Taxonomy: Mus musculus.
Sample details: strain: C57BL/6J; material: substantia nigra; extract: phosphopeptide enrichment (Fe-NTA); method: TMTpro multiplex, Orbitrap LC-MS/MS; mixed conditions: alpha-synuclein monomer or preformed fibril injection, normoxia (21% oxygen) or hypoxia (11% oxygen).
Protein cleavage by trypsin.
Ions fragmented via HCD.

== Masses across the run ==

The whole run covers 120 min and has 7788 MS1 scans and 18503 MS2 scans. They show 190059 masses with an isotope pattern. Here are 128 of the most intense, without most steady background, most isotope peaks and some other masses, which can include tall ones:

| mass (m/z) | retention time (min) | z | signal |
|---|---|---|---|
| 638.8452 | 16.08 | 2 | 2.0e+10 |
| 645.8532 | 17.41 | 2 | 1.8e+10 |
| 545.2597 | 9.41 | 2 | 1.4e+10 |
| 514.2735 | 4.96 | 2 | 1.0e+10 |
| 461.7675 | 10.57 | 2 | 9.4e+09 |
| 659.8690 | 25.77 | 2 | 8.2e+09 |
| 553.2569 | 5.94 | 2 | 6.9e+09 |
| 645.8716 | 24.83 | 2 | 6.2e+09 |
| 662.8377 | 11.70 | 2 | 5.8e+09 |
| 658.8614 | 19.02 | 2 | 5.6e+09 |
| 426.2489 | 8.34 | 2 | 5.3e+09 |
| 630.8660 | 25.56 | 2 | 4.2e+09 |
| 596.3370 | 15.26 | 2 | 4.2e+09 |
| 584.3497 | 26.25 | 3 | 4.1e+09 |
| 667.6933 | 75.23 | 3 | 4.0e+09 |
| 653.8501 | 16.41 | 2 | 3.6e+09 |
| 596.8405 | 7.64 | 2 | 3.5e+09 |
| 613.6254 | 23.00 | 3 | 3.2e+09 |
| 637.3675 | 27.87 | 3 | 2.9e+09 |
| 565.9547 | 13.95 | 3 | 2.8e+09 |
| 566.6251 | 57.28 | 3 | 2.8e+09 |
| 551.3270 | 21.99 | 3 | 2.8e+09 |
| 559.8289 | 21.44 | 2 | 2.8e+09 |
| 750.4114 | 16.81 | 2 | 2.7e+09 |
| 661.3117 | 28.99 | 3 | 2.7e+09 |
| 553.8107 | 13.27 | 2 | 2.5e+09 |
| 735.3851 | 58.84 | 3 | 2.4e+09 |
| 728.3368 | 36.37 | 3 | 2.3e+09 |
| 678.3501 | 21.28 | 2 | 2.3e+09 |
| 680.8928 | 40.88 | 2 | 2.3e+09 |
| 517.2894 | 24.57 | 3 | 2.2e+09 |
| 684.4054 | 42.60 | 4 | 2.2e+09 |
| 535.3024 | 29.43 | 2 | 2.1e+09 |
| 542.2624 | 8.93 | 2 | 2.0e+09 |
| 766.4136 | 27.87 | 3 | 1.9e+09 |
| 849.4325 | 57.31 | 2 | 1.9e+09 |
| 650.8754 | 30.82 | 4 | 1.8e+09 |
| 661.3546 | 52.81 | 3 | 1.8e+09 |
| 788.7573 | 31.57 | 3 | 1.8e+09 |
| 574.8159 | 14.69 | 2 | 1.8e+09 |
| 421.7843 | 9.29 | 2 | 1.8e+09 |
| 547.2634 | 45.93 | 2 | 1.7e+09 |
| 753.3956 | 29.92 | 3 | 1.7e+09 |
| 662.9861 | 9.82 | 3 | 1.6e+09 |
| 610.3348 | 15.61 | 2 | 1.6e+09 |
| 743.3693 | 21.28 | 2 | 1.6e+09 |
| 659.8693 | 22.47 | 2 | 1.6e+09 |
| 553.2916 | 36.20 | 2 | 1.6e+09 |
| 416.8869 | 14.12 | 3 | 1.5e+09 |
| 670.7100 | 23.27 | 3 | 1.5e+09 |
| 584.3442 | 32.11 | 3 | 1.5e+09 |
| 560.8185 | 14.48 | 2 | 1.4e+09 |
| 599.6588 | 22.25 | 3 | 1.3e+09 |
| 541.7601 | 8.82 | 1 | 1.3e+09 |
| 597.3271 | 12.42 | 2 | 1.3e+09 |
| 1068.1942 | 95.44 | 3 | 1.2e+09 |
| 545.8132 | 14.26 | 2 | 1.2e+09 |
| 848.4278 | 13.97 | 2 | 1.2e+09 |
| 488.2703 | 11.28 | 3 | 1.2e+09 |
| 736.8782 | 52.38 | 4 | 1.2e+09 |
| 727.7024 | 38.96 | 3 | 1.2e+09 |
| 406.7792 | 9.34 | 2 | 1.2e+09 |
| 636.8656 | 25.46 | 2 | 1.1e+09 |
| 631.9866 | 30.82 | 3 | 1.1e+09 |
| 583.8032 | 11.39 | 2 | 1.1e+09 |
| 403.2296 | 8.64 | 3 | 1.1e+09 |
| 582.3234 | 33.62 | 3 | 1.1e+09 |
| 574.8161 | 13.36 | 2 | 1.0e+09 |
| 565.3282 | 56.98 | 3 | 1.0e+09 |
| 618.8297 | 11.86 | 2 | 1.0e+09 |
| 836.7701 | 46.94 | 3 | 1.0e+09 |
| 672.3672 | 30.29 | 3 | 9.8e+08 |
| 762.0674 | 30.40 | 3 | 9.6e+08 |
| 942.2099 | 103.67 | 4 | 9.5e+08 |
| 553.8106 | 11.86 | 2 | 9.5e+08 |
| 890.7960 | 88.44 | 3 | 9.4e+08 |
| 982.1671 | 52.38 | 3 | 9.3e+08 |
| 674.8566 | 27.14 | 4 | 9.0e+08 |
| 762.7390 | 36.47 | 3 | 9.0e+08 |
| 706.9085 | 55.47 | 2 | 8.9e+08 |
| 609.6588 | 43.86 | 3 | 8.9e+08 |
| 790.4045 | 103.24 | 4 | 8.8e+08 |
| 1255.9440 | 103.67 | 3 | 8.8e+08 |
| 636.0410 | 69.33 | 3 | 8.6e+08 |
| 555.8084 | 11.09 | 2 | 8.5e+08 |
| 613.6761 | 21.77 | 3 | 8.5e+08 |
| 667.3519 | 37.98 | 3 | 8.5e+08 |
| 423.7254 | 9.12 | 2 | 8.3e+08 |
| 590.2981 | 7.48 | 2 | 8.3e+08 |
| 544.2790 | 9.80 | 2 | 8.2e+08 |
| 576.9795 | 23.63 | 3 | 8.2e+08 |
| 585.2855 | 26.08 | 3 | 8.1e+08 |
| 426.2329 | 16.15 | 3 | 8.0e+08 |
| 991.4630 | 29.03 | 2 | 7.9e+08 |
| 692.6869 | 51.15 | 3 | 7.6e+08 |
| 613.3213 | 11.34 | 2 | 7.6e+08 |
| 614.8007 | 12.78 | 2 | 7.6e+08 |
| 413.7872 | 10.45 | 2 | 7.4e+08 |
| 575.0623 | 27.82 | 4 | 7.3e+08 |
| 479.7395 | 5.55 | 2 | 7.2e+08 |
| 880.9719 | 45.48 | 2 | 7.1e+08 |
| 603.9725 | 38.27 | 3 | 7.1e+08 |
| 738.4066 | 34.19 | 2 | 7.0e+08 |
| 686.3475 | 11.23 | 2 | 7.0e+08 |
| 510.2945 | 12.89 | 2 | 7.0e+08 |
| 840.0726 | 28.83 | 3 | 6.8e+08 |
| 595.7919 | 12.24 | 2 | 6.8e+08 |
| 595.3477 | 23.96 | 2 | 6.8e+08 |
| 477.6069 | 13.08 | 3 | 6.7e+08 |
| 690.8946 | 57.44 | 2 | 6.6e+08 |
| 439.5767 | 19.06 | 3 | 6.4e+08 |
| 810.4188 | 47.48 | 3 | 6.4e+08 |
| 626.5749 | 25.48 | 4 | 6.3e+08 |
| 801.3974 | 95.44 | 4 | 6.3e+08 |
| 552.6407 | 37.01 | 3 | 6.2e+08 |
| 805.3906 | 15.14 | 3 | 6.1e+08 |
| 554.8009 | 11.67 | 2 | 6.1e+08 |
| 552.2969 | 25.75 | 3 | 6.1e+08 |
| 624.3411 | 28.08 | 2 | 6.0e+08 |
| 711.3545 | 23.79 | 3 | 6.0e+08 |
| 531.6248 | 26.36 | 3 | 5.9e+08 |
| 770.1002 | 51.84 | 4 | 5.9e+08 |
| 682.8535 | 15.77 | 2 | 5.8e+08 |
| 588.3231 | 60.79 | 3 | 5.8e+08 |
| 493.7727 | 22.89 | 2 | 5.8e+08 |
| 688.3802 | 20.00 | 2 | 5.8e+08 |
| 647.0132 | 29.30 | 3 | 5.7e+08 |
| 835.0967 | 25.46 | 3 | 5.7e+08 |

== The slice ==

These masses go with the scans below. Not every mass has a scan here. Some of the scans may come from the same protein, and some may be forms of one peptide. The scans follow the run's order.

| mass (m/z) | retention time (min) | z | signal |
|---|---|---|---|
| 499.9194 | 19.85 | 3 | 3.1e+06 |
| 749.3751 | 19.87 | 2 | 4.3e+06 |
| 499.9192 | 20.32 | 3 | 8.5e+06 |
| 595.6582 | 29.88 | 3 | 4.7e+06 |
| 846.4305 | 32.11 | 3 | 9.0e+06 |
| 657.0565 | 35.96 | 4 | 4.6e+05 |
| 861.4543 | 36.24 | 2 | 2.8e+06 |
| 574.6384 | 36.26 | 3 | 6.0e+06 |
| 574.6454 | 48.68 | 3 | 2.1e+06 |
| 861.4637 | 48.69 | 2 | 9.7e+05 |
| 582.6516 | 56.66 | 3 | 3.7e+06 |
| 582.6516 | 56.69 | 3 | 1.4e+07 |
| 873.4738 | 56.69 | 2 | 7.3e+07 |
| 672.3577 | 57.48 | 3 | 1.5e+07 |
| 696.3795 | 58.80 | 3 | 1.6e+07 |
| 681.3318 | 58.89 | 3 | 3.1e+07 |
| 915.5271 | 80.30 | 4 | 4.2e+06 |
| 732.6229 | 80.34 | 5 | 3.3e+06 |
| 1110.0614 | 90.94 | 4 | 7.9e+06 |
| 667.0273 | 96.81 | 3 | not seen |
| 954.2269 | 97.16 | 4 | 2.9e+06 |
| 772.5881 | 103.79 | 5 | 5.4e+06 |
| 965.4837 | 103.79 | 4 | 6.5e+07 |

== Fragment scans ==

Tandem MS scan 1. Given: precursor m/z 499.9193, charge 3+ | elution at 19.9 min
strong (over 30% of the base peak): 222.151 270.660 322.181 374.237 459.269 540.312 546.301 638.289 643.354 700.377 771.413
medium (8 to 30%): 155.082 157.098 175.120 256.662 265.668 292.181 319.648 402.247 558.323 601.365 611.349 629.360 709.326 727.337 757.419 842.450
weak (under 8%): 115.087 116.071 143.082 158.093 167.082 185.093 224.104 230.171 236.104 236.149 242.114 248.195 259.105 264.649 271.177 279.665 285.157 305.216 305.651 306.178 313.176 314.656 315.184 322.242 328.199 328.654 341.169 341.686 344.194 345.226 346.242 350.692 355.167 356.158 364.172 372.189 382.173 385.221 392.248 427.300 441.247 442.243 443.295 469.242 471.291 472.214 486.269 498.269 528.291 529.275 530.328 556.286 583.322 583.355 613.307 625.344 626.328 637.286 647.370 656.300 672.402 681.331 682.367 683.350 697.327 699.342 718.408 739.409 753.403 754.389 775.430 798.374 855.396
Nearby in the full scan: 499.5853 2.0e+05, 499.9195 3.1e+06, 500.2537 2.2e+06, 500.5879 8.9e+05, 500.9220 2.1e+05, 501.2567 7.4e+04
Sequence: (tmtpro)-S(ph)PSAAGPSGGGLR - 0.99
From: Sphingosine 1-phosphate receptor 5 (S1pr5, Q91X56)
Identified fragments: internal AA-CO (115.09); internal AA (143.08); internal GP (155.08); internal PS-CO (157.10); y(1)-NH3 (158.09); internal PS-H2O (167.08); y(1) (175.12); internal PS (185.09); internal GPS-H2O (224.10); internal GPS (242.11); internal SGGG (259.11); y(6)-H2O++ (264.65); y(2)-NH3 (271.18); internal GGGL (285.16); cleaved tag (305.22); y(7)-H2O++ (313.18); y(7)++ (322.18); y(3)-NH3 (328.20); y(8)-H2O++ (341.69); y(3) (345.23); y(8)++ (350.69); internal PSGGG (356.16); y(4)-NH3 (385.22); y(4) (402.25); y(5)-NH3 (442.24); y(5) (459.27); internal PSGGGL (469.24); b(2)-H3PO4 (471.29); b(1) (472.21); y(6)-H2O (528.29); y(6)-NH3 (529.28); y(6) (546.30); b(3)-H3PO4 (558.32); y(7)-H2O (625.34); y(7)-NH3 (626.33); b(4)-H3PO4 (629.36); b(3)-H2O (638.29); y(7) (643.35); b(3) (656.30); y(8)-H2O (682.37); y(8)-NH3 (683.35); a(4) (699.34); y(8) (700.38); b(4)-H2O (709.33); b(4) (727.34); y(9)-H2O (753.40); y(9)-NH3 (754.39); b(6)-H3PO4 (757.42); y(9) (771.41); b(5) (798.37); y(10) (842.45); b(6) (855.40)

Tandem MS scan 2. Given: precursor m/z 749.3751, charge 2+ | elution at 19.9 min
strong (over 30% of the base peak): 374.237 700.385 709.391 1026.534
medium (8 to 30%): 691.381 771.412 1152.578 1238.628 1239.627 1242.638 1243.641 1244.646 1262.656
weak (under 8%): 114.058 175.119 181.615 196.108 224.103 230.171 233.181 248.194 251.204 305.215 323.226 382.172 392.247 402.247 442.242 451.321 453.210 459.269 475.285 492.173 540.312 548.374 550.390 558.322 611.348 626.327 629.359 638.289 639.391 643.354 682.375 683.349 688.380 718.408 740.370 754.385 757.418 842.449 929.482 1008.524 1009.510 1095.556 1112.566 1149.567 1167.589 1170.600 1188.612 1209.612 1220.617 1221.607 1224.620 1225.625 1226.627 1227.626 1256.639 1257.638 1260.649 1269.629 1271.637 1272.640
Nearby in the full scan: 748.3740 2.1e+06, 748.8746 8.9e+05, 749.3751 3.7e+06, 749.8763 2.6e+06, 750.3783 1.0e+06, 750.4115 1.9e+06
The same neutral mass as scan 1, at another charge and at about the same time. Shared peaks include scan 1's y(1), y(4), y(5), y(7), y(9) and y(10).
Sequence: (tmtpro)-S(ph)PSAAGPSGGGLR - 0.99
From: Sphingosine 1-phosphate receptor 5 (S1pr5, Q91X56)
Identified fragments: y(1) (175.12); cleaved tag (305.22); y(4) (402.25); y(5)-NH3 (442.24); y(5) (459.27); b(3)-H3PO4 (558.32); y(7)-NH3 (626.33); b(4)-H3PO4 (629.36); b(3)-H2O (638.29); y(7) (643.35); y(8)-NH3 (683.35); p-H2O++ (740.37); y(9)-NH3 (754.39); b(6)-H3PO4 (757.42); y(9) (771.41); y(10) (842.45); y(11) (929.48); y(12)-H2O (1008.52); y(12)-NH3 (1009.51); y(12) (1026.53); b(11)-H3PO4 (1112.57)

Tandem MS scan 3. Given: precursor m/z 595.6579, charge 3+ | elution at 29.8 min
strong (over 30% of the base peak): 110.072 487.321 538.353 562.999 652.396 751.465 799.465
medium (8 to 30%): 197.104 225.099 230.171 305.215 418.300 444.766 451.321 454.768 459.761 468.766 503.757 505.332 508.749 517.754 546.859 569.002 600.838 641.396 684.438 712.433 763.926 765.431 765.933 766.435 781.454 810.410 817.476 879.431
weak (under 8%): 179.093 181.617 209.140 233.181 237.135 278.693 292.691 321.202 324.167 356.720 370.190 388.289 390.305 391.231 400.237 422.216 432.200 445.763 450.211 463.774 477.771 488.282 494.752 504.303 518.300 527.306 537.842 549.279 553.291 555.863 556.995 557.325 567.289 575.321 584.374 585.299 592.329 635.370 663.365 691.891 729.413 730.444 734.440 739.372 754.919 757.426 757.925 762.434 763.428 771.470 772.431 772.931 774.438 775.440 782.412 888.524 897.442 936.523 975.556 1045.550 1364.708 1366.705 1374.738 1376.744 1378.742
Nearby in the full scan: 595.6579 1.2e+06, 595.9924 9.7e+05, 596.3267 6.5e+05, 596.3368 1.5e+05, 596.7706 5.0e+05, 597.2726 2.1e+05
Sequence: (tmtpro)-IS(ph)PGASHVNSK(tmtpro) - 0.99
From: Opioid growth factor receptor-like protein 1 (Ogfrl1, Q8VE52)
Identified fragments: imm H (110.07); internal SH-CO (197.10); internal HV-CO (209.14); internal SH (225.10); internal HV (237.14); cleaved tag (305.22); internal SHV (324.17); a(1) (390.31); b(1) (418.30); y(5)++ (444.77); internal PGASH (450.21); y(1) (451.32); b(7)-H3PO4++ (468.77); b(2)-H3PO4 (487.32); y(6)++ (488.28); b(7)-H2O++ (508.75); b(7)++ (517.75); b(8)-H3PO4++ (518.30); y(2) (538.35); internal PGASHV (549.28); p-H3PO4+++ (563.00); b(8)++ (567.29); b(9)-H3PO4++ (575.32); b(3)-H3PO4 (584.37); b(2) (585.30); y(9)-NH3++ (592.33); y(9)++ (600.84); y(3)-NH3 (635.37); b(4)-H3PO4 (641.40); y(3) (652.40); b(5)-H3PO4 (712.43); y(4)-NH3 (734.44); b(4) (739.37); y(4) (751.47); a(5) (782.41); b(6)-H3PO4 (799.47); b(5) (810.41); b(6)-H2O (879.43); y(5) (888.52); b(6) (897.44); b(7)-H3PO4 (936.52); y(6) (975.56)

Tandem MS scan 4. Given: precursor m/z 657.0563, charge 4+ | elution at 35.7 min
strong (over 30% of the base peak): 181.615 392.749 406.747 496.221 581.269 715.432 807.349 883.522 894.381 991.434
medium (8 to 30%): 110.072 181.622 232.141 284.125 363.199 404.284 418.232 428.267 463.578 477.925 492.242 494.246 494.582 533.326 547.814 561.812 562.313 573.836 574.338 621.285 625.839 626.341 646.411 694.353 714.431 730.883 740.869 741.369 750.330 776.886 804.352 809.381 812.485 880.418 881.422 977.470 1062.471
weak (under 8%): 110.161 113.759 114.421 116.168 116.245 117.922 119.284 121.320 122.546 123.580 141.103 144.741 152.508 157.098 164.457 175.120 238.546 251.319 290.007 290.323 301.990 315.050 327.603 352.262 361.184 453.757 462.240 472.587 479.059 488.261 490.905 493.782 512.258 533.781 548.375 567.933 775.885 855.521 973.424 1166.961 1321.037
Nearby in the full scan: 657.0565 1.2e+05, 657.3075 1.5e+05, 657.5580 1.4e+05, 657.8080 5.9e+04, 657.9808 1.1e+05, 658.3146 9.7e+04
Sequence: unassigned

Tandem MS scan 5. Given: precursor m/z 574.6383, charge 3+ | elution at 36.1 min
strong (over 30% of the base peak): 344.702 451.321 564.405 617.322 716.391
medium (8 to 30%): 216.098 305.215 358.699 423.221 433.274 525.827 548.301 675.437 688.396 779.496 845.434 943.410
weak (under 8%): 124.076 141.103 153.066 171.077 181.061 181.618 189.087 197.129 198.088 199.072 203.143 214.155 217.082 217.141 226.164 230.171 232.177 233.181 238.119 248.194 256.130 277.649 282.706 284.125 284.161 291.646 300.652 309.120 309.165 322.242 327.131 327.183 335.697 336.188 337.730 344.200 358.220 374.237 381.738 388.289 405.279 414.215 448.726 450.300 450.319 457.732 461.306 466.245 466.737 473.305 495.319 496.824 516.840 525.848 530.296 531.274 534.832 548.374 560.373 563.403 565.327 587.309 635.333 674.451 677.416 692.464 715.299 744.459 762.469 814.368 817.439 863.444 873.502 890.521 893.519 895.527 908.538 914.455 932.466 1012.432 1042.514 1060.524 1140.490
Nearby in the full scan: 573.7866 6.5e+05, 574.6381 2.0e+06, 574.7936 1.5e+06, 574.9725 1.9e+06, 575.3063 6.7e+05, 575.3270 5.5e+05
Sequence: (tmtpro)-QDS(ph)VESQLK(tmtpro) - 0.99
From: EEIG family member 2 (Eeig2, Q8BQS4)
Identified fragments: internal ES-CO (189.09); internal SQ-H2O (198.09); internal ES-H2O (199.07); internal SQ (216.10); internal ES (217.08); y(1)++ (226.16); y(2)++ (282.71); cleaved tag (305.22); y(4)-NH3++ (381.74); a(1) (405.28); b(1) (433.27); y(1) (451.32); b(2)-H2O (530.30); b(2)-NH3 (531.27); b(2) (548.30); y(2) (564.41); b(3)-H3PO4 (617.32); y(3)-H2O (674.45); y(3)-NH3 (675.44); y(3) (692.46); b(3) (715.30); b(4)-H3PO4 (716.39); y(4)-NH3 (762.47); y(4) (779.50); b(4) (814.37); b(5)-H3PO4 (845.43); y(5)-H2O (890.52); y(5) (908.54); b(6)-H3PO4 (932.47); b(5) (943.41); b(6)-H2O (1012.43); b(7)-H3PO4 (1060.52); b(7)-H2O (1140.49)

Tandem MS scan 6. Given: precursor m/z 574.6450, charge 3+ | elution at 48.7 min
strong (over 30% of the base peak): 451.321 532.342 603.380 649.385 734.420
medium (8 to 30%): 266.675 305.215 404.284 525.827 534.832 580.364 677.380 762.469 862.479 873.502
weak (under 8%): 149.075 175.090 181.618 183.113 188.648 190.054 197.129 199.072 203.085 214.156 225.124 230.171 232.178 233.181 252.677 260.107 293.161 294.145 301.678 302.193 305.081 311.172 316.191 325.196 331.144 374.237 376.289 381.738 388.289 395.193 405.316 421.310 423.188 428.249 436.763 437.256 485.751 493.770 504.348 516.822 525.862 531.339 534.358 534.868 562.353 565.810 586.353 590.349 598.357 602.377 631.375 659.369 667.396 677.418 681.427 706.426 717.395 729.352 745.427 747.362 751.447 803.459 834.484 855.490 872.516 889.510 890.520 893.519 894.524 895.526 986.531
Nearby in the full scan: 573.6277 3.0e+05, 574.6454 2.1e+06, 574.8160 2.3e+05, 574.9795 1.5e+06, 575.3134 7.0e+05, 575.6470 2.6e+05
Sequence: (tmtpro)-VQAMQIS(ph)EK(tmtpro) - 0.99
From: Protein CDV3 (Cdv3, Q4VAA2)
Identified fragments: internal AM-CO (175.09); internal AM (203.09); internal MQ (260.11); cleaved tag (305.22); y(3)-H3PO4++ (325.20); internal QAM (331.14); a(1) (376.29); y(4)-H3PO4++ (381.74); b(1) (404.28); y(1) (451.32); y(5)-H2O++ (485.75); a(2) (504.35); b(2) (532.34); y(2)-H2O (562.35); y(2) (580.36); b(3)-NH3 (586.35); b(3) (603.38); y(3)-H3PO4 (649.39); a(4) (706.43); b(4)-NH3 (717.40); y(3)-H2O (729.35); b(4) (734.42); y(3) (747.36); y(4)-H3PO4 (762.47); a(5) (834.48); b(5) (862.48); y(5)-H3PO4 (890.52)

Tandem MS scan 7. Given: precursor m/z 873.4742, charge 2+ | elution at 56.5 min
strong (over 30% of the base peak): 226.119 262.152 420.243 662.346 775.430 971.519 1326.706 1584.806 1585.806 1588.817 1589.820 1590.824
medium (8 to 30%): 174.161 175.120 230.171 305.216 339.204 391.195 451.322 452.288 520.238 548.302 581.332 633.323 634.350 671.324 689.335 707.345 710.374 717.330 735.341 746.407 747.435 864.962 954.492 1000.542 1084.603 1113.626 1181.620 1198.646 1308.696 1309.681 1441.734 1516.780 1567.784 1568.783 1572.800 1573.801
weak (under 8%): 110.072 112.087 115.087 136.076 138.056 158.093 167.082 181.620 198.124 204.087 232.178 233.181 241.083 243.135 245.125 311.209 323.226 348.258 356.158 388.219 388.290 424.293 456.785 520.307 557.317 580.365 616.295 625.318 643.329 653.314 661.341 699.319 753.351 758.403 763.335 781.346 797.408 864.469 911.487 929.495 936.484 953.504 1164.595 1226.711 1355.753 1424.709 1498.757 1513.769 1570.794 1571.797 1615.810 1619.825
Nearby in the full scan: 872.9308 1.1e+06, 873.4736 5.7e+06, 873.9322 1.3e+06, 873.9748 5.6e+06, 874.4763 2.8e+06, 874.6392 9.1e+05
Sequence: (tmtpro)-DQNLPQILEESR - 0.99
From: Contactin-associated protein 1 (Cntnap1, O54991)
Identified fragments: imm R-NH3 (112.09); y(1)-NH3 (158.09); y(1) (175.12); internal PQ-CO (198.12); internal PQ (226.12); internal LE (243.14); y(2)-NH3 (245.13); y(2) (262.15); cleaved tag (305.22); internal LPQ (339.20); y(3) (391.20); b(1) (420.24); internal LPQI (452.29); y(4) (520.24); a(2) (520.31); b(2) (548.30); internal PQILE (581.33); y(5)-NH3 (616.30); y(5) (633.32); a(3) (634.35); b(3) (662.35); internal PQILEE (710.37); y(6) (746.41); a(4) (747.44); b(4)-NH3 (758.40); b(4) (775.43); p-H2O++ (864.47); p-NH3++ (864.96); y(8)-H2O (953.50); y(8)-NH3 (954.49); y(8) (971.52); b(6) (1000.54); y(9) (1084.60); b(7) (1113.63); y(10)-NH3 (1181.62); y(10) (1198.65); b(8) (1226.71); y(11)-H2O (1308.70); y(11)-NH3 (1309.68); y(11) (1326.71); b(9) (1355.75)

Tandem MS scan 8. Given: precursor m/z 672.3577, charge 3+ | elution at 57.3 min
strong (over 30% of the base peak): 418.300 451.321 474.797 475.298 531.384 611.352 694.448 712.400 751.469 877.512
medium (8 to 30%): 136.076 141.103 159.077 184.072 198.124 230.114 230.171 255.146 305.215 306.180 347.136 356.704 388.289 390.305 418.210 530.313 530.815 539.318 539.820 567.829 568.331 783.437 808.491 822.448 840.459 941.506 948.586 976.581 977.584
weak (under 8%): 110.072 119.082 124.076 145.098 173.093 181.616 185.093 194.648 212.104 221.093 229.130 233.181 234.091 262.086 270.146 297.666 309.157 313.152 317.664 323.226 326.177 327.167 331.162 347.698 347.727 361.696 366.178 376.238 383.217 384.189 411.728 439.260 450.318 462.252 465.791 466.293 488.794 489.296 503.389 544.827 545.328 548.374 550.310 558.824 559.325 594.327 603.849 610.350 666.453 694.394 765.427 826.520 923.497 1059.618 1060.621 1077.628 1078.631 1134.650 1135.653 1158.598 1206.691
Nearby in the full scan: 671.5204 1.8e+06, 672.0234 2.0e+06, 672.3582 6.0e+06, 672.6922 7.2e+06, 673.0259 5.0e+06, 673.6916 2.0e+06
Sequence: (tmtpro)-IIYGGS(ph)VTGATC(cam)K(tmtpro) - 0.99
From: Triosephosphate isomerase (Tpi1, P17751)
Identified fragments: imm Y (136.08); internal AT-CO (145.10); internal TG (159.08); internal AT (173.09); internal TGA-H2O (212.10); internal YG (221.09); internal TGA (230.11); internal TC(cam)-CO (234.09); internal TC(cam) (262.09); y(2)-NH3++ (297.67); cleaved tag (305.22); y(2)++ (306.18); internal TGAT (331.16); y(3)-H2O++ (347.70); y(3)++ (356.70); y(4)-H2O++ (383.22); a(1) (390.31); y(5)-H2O++ (411.73); b(1) (418.30); y(1) (451.32); y(6)-H2O++ (462.25); a(2) (503.39); b(2) (531.38); y(2)-NH3 (594.33); y(2) (611.35); a(3) (666.45); y(3)-H2O (694.39); b(3) (694.45); y(3) (712.40); b(4) (751.47); y(4)-H2O (765.43); y(4) (783.44); b(5) (808.49); y(5)-H2O (822.45); y(5) (840.46); b(6)-H3PO4 (877.51); y(6)-H2O (923.50); y(6) (941.51); b(7)-H3PO4 (976.58); b(8)-H3PO4 (1077.63); b(8)-H3PO4 13C (1078.63); b(9)-H3PO4 (1134.65)

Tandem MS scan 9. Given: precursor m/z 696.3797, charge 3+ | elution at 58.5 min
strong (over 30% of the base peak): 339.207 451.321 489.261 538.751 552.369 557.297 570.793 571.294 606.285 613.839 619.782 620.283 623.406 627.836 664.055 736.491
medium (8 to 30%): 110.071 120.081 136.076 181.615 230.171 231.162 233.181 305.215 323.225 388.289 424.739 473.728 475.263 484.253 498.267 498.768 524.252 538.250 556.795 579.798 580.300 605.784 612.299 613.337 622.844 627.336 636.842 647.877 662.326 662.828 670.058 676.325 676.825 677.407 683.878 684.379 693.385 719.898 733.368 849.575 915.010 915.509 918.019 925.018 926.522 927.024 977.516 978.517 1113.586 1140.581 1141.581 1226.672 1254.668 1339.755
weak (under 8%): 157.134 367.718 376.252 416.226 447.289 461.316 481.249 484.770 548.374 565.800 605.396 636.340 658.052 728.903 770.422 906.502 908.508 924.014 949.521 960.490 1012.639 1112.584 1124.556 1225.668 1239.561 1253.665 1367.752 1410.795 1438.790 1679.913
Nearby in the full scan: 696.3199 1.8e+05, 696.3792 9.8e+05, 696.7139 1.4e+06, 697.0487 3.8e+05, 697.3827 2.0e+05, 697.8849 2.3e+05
Sequence: (tmtpro)-RFS(ph)GNEYILATK(tmtpro) - 0.99
From: High affinity cAMP-specific and IBMX-insensitive 3',5'-cyclic phosphodiesterase 8A (Pde8a, O88502)
Identified fragments: imm F (120.08); imm Y (136.08); b(1)++ (231.16); cleaved tag (305.22); b(3)-H3PO4++ (339.21); b(4)-H3PO4++ (367.72); b(5)-H3PO4++ (424.74); y(1) (451.32); b(1) (461.32); b(5)++ (473.73); b(6)-H3PO4++ (489.26); b(6)++ (538.25); b(6)++ 13C (538.75); y(2) (552.37); b(7)-H3PO4++ (570.79); y(3)-H2O (605.40); b(7)++ (619.78); b(7)++ 13C (620.28); y(3) (623.41); b(8)-H3PO4++ (627.34); y(9)-H2O++ (647.88); b(8)++ (676.33); b(3)-H3PO4 (677.41); b(9)-H3PO4++ (683.88); y(4) (736.49); y(5) (849.58); b(6)-H3PO4 (977.52); b(6)-H3PO4 13C (978.52); y(6) (1012.64); b(7)-H3PO4 (1140.58); b(8)-H3PO4 (1253.67)

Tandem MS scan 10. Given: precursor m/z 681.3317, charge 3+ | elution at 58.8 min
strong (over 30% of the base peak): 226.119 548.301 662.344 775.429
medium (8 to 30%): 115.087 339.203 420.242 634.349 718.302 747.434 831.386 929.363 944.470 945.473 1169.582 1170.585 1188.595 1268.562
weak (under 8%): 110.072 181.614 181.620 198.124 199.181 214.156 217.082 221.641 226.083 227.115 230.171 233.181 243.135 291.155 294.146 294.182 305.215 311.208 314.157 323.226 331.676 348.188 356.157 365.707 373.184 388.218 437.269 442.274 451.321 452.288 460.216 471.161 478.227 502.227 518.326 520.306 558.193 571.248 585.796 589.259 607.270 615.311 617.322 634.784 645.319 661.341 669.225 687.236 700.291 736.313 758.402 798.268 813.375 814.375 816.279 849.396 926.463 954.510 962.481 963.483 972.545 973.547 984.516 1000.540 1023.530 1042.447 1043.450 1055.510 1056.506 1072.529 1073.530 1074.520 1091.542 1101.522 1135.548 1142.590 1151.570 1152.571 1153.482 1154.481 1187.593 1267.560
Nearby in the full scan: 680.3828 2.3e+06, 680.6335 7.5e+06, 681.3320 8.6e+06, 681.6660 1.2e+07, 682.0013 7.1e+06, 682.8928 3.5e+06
Against scan 7, this peptide measures about 296.04 Da heavier. The peaks in common include scan 7's b(1), b(2), b(3), b(4) and b(6). Moved by the same mass: that scan's y(1) to 471.16 (y(3) here), y(2) to 558.19 (y(4) here), y(3) to 687.24 (y(5) here), y(4) to 816.28 (y(6) here), y(5) to 929.36 (y(7) here).
Sequence: (tmtpro)-DQNLPQILEESRS(ph)E - 0.95
From: Contactin-associated protein 1 (Cntnap1, O54991)
Identified fragments: internal PQ-CO (198.12); y(2)-H3PO4 (217.08); internal PQ (226.12); internal LE (243.14); cleaved tag (305.22); internal LPQ (339.20); y(3)-H3PO4 (373.18); b(1) (420.24); internal LPQI (452.29); y(4)-H3PO4 (460.22); y(3) (471.16); internal EESR (502.23); a(2) (520.31); b(2) (548.30); y(4) (558.19); y(5)-H3PO4 (589.26); a(3) (634.35); b(3)-NH3 (645.32); b(3) (662.34); y(5)-H2O (669.23); y(5) (687.24); y(6)-H3PO4 (718.30); a(4) (747.43); b(4)-NH3 (758.40); b(4) (775.43); y(6)-H2O (798.27); y(6) (816.28); y(7)-H3PO4 (831.39); y(7) (929.36); y(8)-H3PO4 (944.47); a(6) (972.55); a(6) 13C (973.55); b(6) (1000.54); y(8) (1042.45); y(9)-H3PO4 (1072.53); y(9)-NH3 (1153.48); y(9)-NH3 13C (1154.48); y(10)-H3PO4 (1169.58); y(10) (1267.56)

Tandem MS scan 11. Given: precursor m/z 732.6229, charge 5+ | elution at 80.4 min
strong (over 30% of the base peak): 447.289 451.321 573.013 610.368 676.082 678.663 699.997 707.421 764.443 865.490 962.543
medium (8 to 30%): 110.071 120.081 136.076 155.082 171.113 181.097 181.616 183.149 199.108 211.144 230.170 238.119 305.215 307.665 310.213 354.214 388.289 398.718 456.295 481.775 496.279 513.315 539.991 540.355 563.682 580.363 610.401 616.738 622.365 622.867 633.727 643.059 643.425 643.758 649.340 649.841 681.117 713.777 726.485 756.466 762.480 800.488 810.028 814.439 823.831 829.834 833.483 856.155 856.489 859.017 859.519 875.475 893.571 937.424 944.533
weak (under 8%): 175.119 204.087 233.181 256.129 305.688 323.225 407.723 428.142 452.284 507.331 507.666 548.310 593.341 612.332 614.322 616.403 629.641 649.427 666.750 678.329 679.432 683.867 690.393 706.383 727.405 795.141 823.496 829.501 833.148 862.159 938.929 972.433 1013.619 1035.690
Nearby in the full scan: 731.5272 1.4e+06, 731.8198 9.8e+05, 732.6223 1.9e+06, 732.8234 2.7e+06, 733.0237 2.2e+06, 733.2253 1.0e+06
Sequence: (tmtpro)-SK(tmtpro)S(ph)PPK(tmtpro)VPIVIQDDSLPTGPPPQIR - 0.85; alternatively (tmtpro)-S(ph)K(tmtpro)SPPK(tmtpro)VPIVIQDDSLPTGPPPQIR - 0.15
These differ only in where the modification sits.
From: SUZ RNA-binding domain-containing (Szrd1, Q6NXN1)
Identified fragments (top candidate): internal GP (155.08); internal PT-CO (171.11); y(1) (175.12); internal PT-H2O (181.10); internal PI-CO (183.15); internal PT (199.11); internal PI (211.14); internal PTG-H2O (238.12); internal PTG (256.13); cleaved tag (305.22); y(5)++ (305.69); internal VPI (310.21); y(6)++ (354.21); b(3)-H3PO4++ (447.29); y(9)++ (481.78); b(3)++ (496.28); y(4) (513.32); b(6)+++ (539.99); b(7)+++ (573.01); y(5) (610.37); b(9)+++ (643.06); b(10)+++ (676.08); y(6)-NH3 (690.39); y(6) (707.42); b(11)+++ (713.78); internal PPK(tmtpro)V (726.49); b(12)+++ (756.47); y(7) (764.44); b(7)-H3PO4++ (810.03); b(14)+++ (833.15); b(14)+++ 13C (833.48); b(7)++ (859.02); b(7)++ 13C (859.52); b(15)+++ (862.16); y(8) (865.49); b(3)-H3PO4 (893.57); y(9)-H2O (944.53); y(9) (962.54); b(10)++ (1013.62)

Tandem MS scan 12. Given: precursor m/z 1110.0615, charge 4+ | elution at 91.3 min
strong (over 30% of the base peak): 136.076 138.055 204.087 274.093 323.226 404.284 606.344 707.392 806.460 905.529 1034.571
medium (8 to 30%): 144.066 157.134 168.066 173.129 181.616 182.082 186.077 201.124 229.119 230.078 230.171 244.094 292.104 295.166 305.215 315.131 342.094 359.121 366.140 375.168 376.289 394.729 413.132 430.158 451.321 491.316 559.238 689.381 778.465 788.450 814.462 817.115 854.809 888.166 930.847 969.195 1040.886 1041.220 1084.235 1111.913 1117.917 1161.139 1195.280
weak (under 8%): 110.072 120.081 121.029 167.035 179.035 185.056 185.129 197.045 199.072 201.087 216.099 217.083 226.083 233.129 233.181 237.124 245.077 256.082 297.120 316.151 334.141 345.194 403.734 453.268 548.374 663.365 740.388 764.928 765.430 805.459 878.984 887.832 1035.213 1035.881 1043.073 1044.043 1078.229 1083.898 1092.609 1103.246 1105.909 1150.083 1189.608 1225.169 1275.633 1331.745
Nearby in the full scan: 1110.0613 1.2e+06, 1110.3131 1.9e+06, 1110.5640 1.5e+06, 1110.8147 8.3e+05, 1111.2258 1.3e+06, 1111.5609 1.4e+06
Sequence: no peptide assigned

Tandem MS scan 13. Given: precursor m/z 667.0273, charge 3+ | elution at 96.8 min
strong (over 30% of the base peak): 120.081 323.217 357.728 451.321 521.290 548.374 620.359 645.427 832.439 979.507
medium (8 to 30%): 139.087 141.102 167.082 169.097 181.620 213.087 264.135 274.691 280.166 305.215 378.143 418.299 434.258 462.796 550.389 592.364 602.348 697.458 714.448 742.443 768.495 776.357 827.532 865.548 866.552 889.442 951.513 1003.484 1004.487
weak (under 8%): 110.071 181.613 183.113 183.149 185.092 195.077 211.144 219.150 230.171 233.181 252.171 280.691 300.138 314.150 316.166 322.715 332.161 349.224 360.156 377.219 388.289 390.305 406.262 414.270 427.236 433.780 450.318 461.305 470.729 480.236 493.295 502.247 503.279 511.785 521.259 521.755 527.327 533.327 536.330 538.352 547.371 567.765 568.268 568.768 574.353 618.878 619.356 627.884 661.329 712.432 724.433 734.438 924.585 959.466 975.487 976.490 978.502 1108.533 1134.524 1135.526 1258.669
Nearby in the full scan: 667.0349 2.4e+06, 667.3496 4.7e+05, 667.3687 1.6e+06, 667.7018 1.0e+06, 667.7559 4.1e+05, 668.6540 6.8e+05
Sequence: (tmtpro)-LY(ph)DLNMPAFVK(tmtpro) - 0.99
From: SH2/SH3 adapter protein Nck1 (Nck1, Q99M51)
Identified fragments: imm F (120.08); cleaved tag (305.22); a(1) (390.31); b(1) (418.30); y(1) (451.32); y(2) (550.39); b(2) (661.33); y(3) (697.46); y(4) (768.50); b(3) (776.36); y(5) (865.55); b(4) (889.44); a(5) (975.49); b(5) (1003.48); b(5) 13C (1004.49); b(6) (1134.52)

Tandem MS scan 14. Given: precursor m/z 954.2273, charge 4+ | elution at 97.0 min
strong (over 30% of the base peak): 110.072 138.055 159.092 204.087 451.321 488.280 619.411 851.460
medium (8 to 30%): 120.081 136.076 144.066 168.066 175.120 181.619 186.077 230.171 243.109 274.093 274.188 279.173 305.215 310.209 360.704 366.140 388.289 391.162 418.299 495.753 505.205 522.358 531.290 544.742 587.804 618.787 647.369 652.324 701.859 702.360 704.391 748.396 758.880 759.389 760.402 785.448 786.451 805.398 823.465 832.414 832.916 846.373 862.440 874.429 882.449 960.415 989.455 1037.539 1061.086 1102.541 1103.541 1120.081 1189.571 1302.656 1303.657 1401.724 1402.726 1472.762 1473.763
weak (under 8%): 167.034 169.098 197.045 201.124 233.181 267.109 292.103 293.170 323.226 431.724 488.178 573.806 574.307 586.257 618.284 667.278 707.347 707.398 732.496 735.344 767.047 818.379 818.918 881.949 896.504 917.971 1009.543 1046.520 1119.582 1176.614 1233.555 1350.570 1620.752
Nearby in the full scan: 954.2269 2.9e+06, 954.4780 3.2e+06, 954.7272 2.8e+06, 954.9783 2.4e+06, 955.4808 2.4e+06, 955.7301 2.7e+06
Sequence: (tmtpro)-LNDGFWHEVNFVAQENHAVISIDDVEGAEVR - 0.99
From: Contactin-associated protein 1 (Cntnap1, O54991)
Identified fragments: imm H (110.07); imm F (120.08); imm W (159.09); y(1) (175.12); y(2) (274.19); cleaved tag (305.22); b(1) (418.30); y(5) (531.29); b(7)++ (587.80); b(3) (647.37); b(8)++ (652.32); b(9)++ (701.86); b(9)++ 13C (702.36); b(4) (704.39); b(10)++ (758.88); b(10)++ 13C (759.39); a(5) (823.47); b(11)++ (832.41); b(11)++ 13C (832.92); b(5) (851.46); y(16)++ (862.44); y(8) (874.43); b(12)++ (881.95); b(12)++ 13C (882.45); y(9) (989.46); a(6) (1009.54); b(6) (1037.54); y(10) (1102.54); y(11) (1189.57); y(12) (1302.66); y(12) 13C (1303.66); y(13) (1401.72); y(13) 13C (1402.73); y(14) (1472.76); y(14) 13C (1473.76)

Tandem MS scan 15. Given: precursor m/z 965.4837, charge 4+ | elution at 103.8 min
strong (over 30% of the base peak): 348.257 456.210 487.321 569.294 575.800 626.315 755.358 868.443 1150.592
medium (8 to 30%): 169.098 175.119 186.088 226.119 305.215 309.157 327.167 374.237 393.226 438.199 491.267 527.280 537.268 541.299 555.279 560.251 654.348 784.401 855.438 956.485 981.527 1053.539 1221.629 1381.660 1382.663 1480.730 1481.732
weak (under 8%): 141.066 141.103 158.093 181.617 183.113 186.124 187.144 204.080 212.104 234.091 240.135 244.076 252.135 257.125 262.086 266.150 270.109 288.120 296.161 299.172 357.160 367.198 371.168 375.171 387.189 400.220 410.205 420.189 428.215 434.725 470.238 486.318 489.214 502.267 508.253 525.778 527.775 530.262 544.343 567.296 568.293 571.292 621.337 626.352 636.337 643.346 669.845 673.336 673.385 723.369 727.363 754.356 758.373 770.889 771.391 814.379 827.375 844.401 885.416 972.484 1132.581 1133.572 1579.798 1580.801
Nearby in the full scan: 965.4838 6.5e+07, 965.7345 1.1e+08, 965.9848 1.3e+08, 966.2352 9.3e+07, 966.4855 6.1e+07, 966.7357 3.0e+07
Sequence: (tmtpro)-C(triox)LGELIC(cam)TLNAANVPAGTEVVC(cam)APPTAYIDFAR - 0.90
From: Triosephosphate isomerase (Tpi1, P17751)
Identified fragments: internal PA-CO (141.10); y(1)-NH3 (158.09); internal PA (169.10); y(1) (175.12); internal NA (186.09); internal PAG (226.12); internal C(cam)T-CO (234.09); internal C(cam)T-H2O (244.08); internal NAA (257.13); internal C(cam)T (262.09); internal APP (266.15); internal GTE-H2O (270.11); internal GTE (288.12); internal PPT (296.16); internal LNA (299.17); cleaved tag (305.22); internal PAGT (327.17); internal IC(cam)T-H2O (357.16); internal APPT (367.20); internal NAAN (371.17); internal IC(cam)T (375.17); internal GTEV (387.19); y(3) (393.23); internal TLNA (400.22); b(1) (456.21); y(8)-NH3++ (470.24); internal C(cam)TLN (489.21); y(4) (508.25); internal PPTAY (530.26); a(2) (541.30); internal PAGTEV (555.28); b(2) (569.29); y(10)++ (575.80); y(5) (621.34); b(3) (626.32); internal PPTAYI (643.35); a(4) (727.36); b(4) (755.36); y(6) (784.40); y(7) (855.44); b(5) (868.44); y(8) (956.49); b(6) (981.53); y(9) (1053.54); y(10)-H2O (1132.58); y(10)-NH3 (1133.57); y(10) (1150.59); y(11) (1221.63); y(12) (1381.66); y(12) 13C (1382.66); y(13) (1480.73); y(13) 13C (1481.73); y(14) (1579.80); y(14) 13C (1580.80)

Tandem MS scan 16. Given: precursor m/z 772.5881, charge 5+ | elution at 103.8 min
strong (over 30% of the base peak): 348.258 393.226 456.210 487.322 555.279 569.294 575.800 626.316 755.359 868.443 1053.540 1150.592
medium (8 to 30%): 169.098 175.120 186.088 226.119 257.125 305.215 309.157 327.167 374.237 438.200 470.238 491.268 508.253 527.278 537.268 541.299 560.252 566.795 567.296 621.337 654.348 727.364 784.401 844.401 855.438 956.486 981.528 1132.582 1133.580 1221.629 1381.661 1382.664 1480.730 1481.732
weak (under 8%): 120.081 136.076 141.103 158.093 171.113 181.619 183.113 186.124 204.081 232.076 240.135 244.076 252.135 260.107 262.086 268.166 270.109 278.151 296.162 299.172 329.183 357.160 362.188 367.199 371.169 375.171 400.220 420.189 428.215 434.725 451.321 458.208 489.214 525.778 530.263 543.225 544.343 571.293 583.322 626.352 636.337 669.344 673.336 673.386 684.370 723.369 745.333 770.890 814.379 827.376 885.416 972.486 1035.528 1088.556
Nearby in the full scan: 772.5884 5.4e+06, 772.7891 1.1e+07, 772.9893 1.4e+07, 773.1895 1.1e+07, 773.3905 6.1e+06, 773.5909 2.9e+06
Same neutral mass as scan 15, in a different charge state and at about the same time. Recurring here: that scan's y(7), y(8), y(9), y(10), y(10)++, y(11), y(12) and y(13).
Sequence: (tmtpro)-C(triox)LGELIC(cam)TLNAANVPAGTEVVC(cam)APPTAYIDFAR - 0.90
From: Triosephosphate isomerase (Tpi1, P17751)
Identified fragments: imm F (120.08); imm Y (136.08); internal PA-CO (141.10); y(1)-NH3 (158.09); internal PA (169.10); internal LG (171.11); y(1) (175.12); internal NA (186.09); internal C(cam)A-CO (204.08); internal PAG (226.12); internal C(cam)A (232.08); internal C(cam)T-H2O (244.08); internal NAA (257.13); internal VC(cam) (260.11); internal C(cam)T (262.09); internal VPA (268.17); internal PPT-H2O (278.15); internal PPT (296.16); internal LNA (299.17); cleaved tag (305.22); internal PAGT (327.17); internal TLN (329.18); internal IC(cam)T-H2O (357.16); internal APPT (367.20); internal NAAN (371.17); internal IC(cam)T (375.17); y(3) (393.23); internal TLNA (400.22); b(1) (456.21); y(8)-NH3++ (470.24); internal C(cam)TLN (489.21); y(4) (508.25); y(9)++ (527.28); internal PPTAY (530.26); a(2) (541.30); internal PAGTEV (555.28); y(10)-H2O++ (566.80); b(2) (569.29); y(10)++ (575.80); y(5) (621.34); b(3) (626.32); a(4) (727.36); b(4) (755.36); y(6) (784.40); y(7) (855.44); b(5) (868.44); y(8) (956.49); b(6) (981.53); y(9)-H2O (1035.53); y(9) (1053.54); y(10)-H2O (1132.58); y(10)-H2O 13C (1133.58); y(10) (1150.59); y(11) (1221.63); y(12) (1381.66); y(12) 13C (1382.66); y(13) (1480.73); y(13) 13C (1481.73)

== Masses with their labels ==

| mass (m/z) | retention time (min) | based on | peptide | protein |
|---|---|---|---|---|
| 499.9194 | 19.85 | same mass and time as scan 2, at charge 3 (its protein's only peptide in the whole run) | (tmtpro)-S(ph)PSAAGPSGGGLR | S1pr5 (rests on one peptide) |
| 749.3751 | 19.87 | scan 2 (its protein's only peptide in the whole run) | (tmtpro)-S(ph)PSAAGPSGGGLR | S1pr5 (rests on one peptide) |
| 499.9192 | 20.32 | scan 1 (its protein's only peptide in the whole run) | (tmtpro)-S(ph)PSAAGPSGGGLR | S1pr5 (rests on one peptide) |
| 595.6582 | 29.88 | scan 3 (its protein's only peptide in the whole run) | (tmtpro)-IS(ph)PGASHVNSK(tmtpro) | Ogfrl1 (rests on one peptide) |
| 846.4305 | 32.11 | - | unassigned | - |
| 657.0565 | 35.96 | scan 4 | unassigned | - |
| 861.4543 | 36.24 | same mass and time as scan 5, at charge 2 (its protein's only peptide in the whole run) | (tmtpro)-QDS(ph)VESQLK(tmtpro) | Eeig2 (rests on one peptide) |
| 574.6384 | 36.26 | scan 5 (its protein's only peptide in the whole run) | (tmtpro)-QDS(ph)VESQLK(tmtpro) | Eeig2 (rests on one peptide) |
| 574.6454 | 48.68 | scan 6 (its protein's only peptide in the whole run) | (tmtpro)-VQAMQIS(ph)EK(tmtpro) | Cdv3 (rests on one peptide) |
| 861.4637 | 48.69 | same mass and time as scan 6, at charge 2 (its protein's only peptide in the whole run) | (tmtpro)-VQAMQIS(ph)EK(tmtpro) | Cdv3 (rests on one peptide) |
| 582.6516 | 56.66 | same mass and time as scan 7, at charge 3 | (tmtpro)-DQNLPQILEESR | Cntnap1 |
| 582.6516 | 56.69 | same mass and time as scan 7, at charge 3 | (tmtpro)-DQNLPQILEESR | Cntnap1 |
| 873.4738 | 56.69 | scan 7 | (tmtpro)-DQNLPQILEESR | Cntnap1 |
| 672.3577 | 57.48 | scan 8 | (tmtpro)-IIYGGS(ph)VTGATC(cam)K(tmtpro) | Tpi1 |
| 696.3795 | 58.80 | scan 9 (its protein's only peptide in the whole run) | (tmtpro)-RFS(ph)GNEYILATK(tmtpro) | Pde8a (rests on one peptide) |
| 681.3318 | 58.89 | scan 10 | (tmtpro)-DQNLPQILEESRS(ph)E | Cntnap1 |
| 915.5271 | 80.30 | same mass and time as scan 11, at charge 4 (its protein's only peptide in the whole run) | (tmtpro)-SK(tmtpro)S(ph)PPK(tmtpro)VPIVIQDDSLPTGPPPQIR (site uncertain) | Szrd1 (rests on one peptide) |
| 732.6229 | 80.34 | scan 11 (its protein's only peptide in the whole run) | (tmtpro)-SK(tmtpro)S(ph)PPK(tmtpro)VPIVIQDDSLPTGPPPQIR (site uncertain) | Szrd1 (rests on one peptide) |
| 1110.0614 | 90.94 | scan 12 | unassigned | - |
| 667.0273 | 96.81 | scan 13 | (tmtpro)-LY(ph)DLNMPAFVK(tmtpro) | Nck1 |
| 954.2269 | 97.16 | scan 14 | (tmtpro)-LNDGFWHEVNFVAQENHAVISIDDVEGAEVR | Cntnap1 |
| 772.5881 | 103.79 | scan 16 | (tmtpro)-C(triox)LGELIC(cam)TLNAANVPAGTEVVC(cam)APPTAYIDFAR | Tpi1 |
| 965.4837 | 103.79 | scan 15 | (tmtpro)-C(triox)LGELIC(cam)TLNAANVPAGTEVVC(cam)APPTAYIDFAR | Tpi1 |

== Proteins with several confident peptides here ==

- Scans 7, 10 and 14: 3 peptides of Contactin-associated protein 1 (Cntnap1, O54991). These scans cover residues 440-470 and 1372-1385 of its 1385 residues.
- Scans 8, 15 and 16: 2 peptides of Triosephosphate isomerase (Tpi1, P17751). These scans cover residues 21-53 and 207-219 of its 249 residues.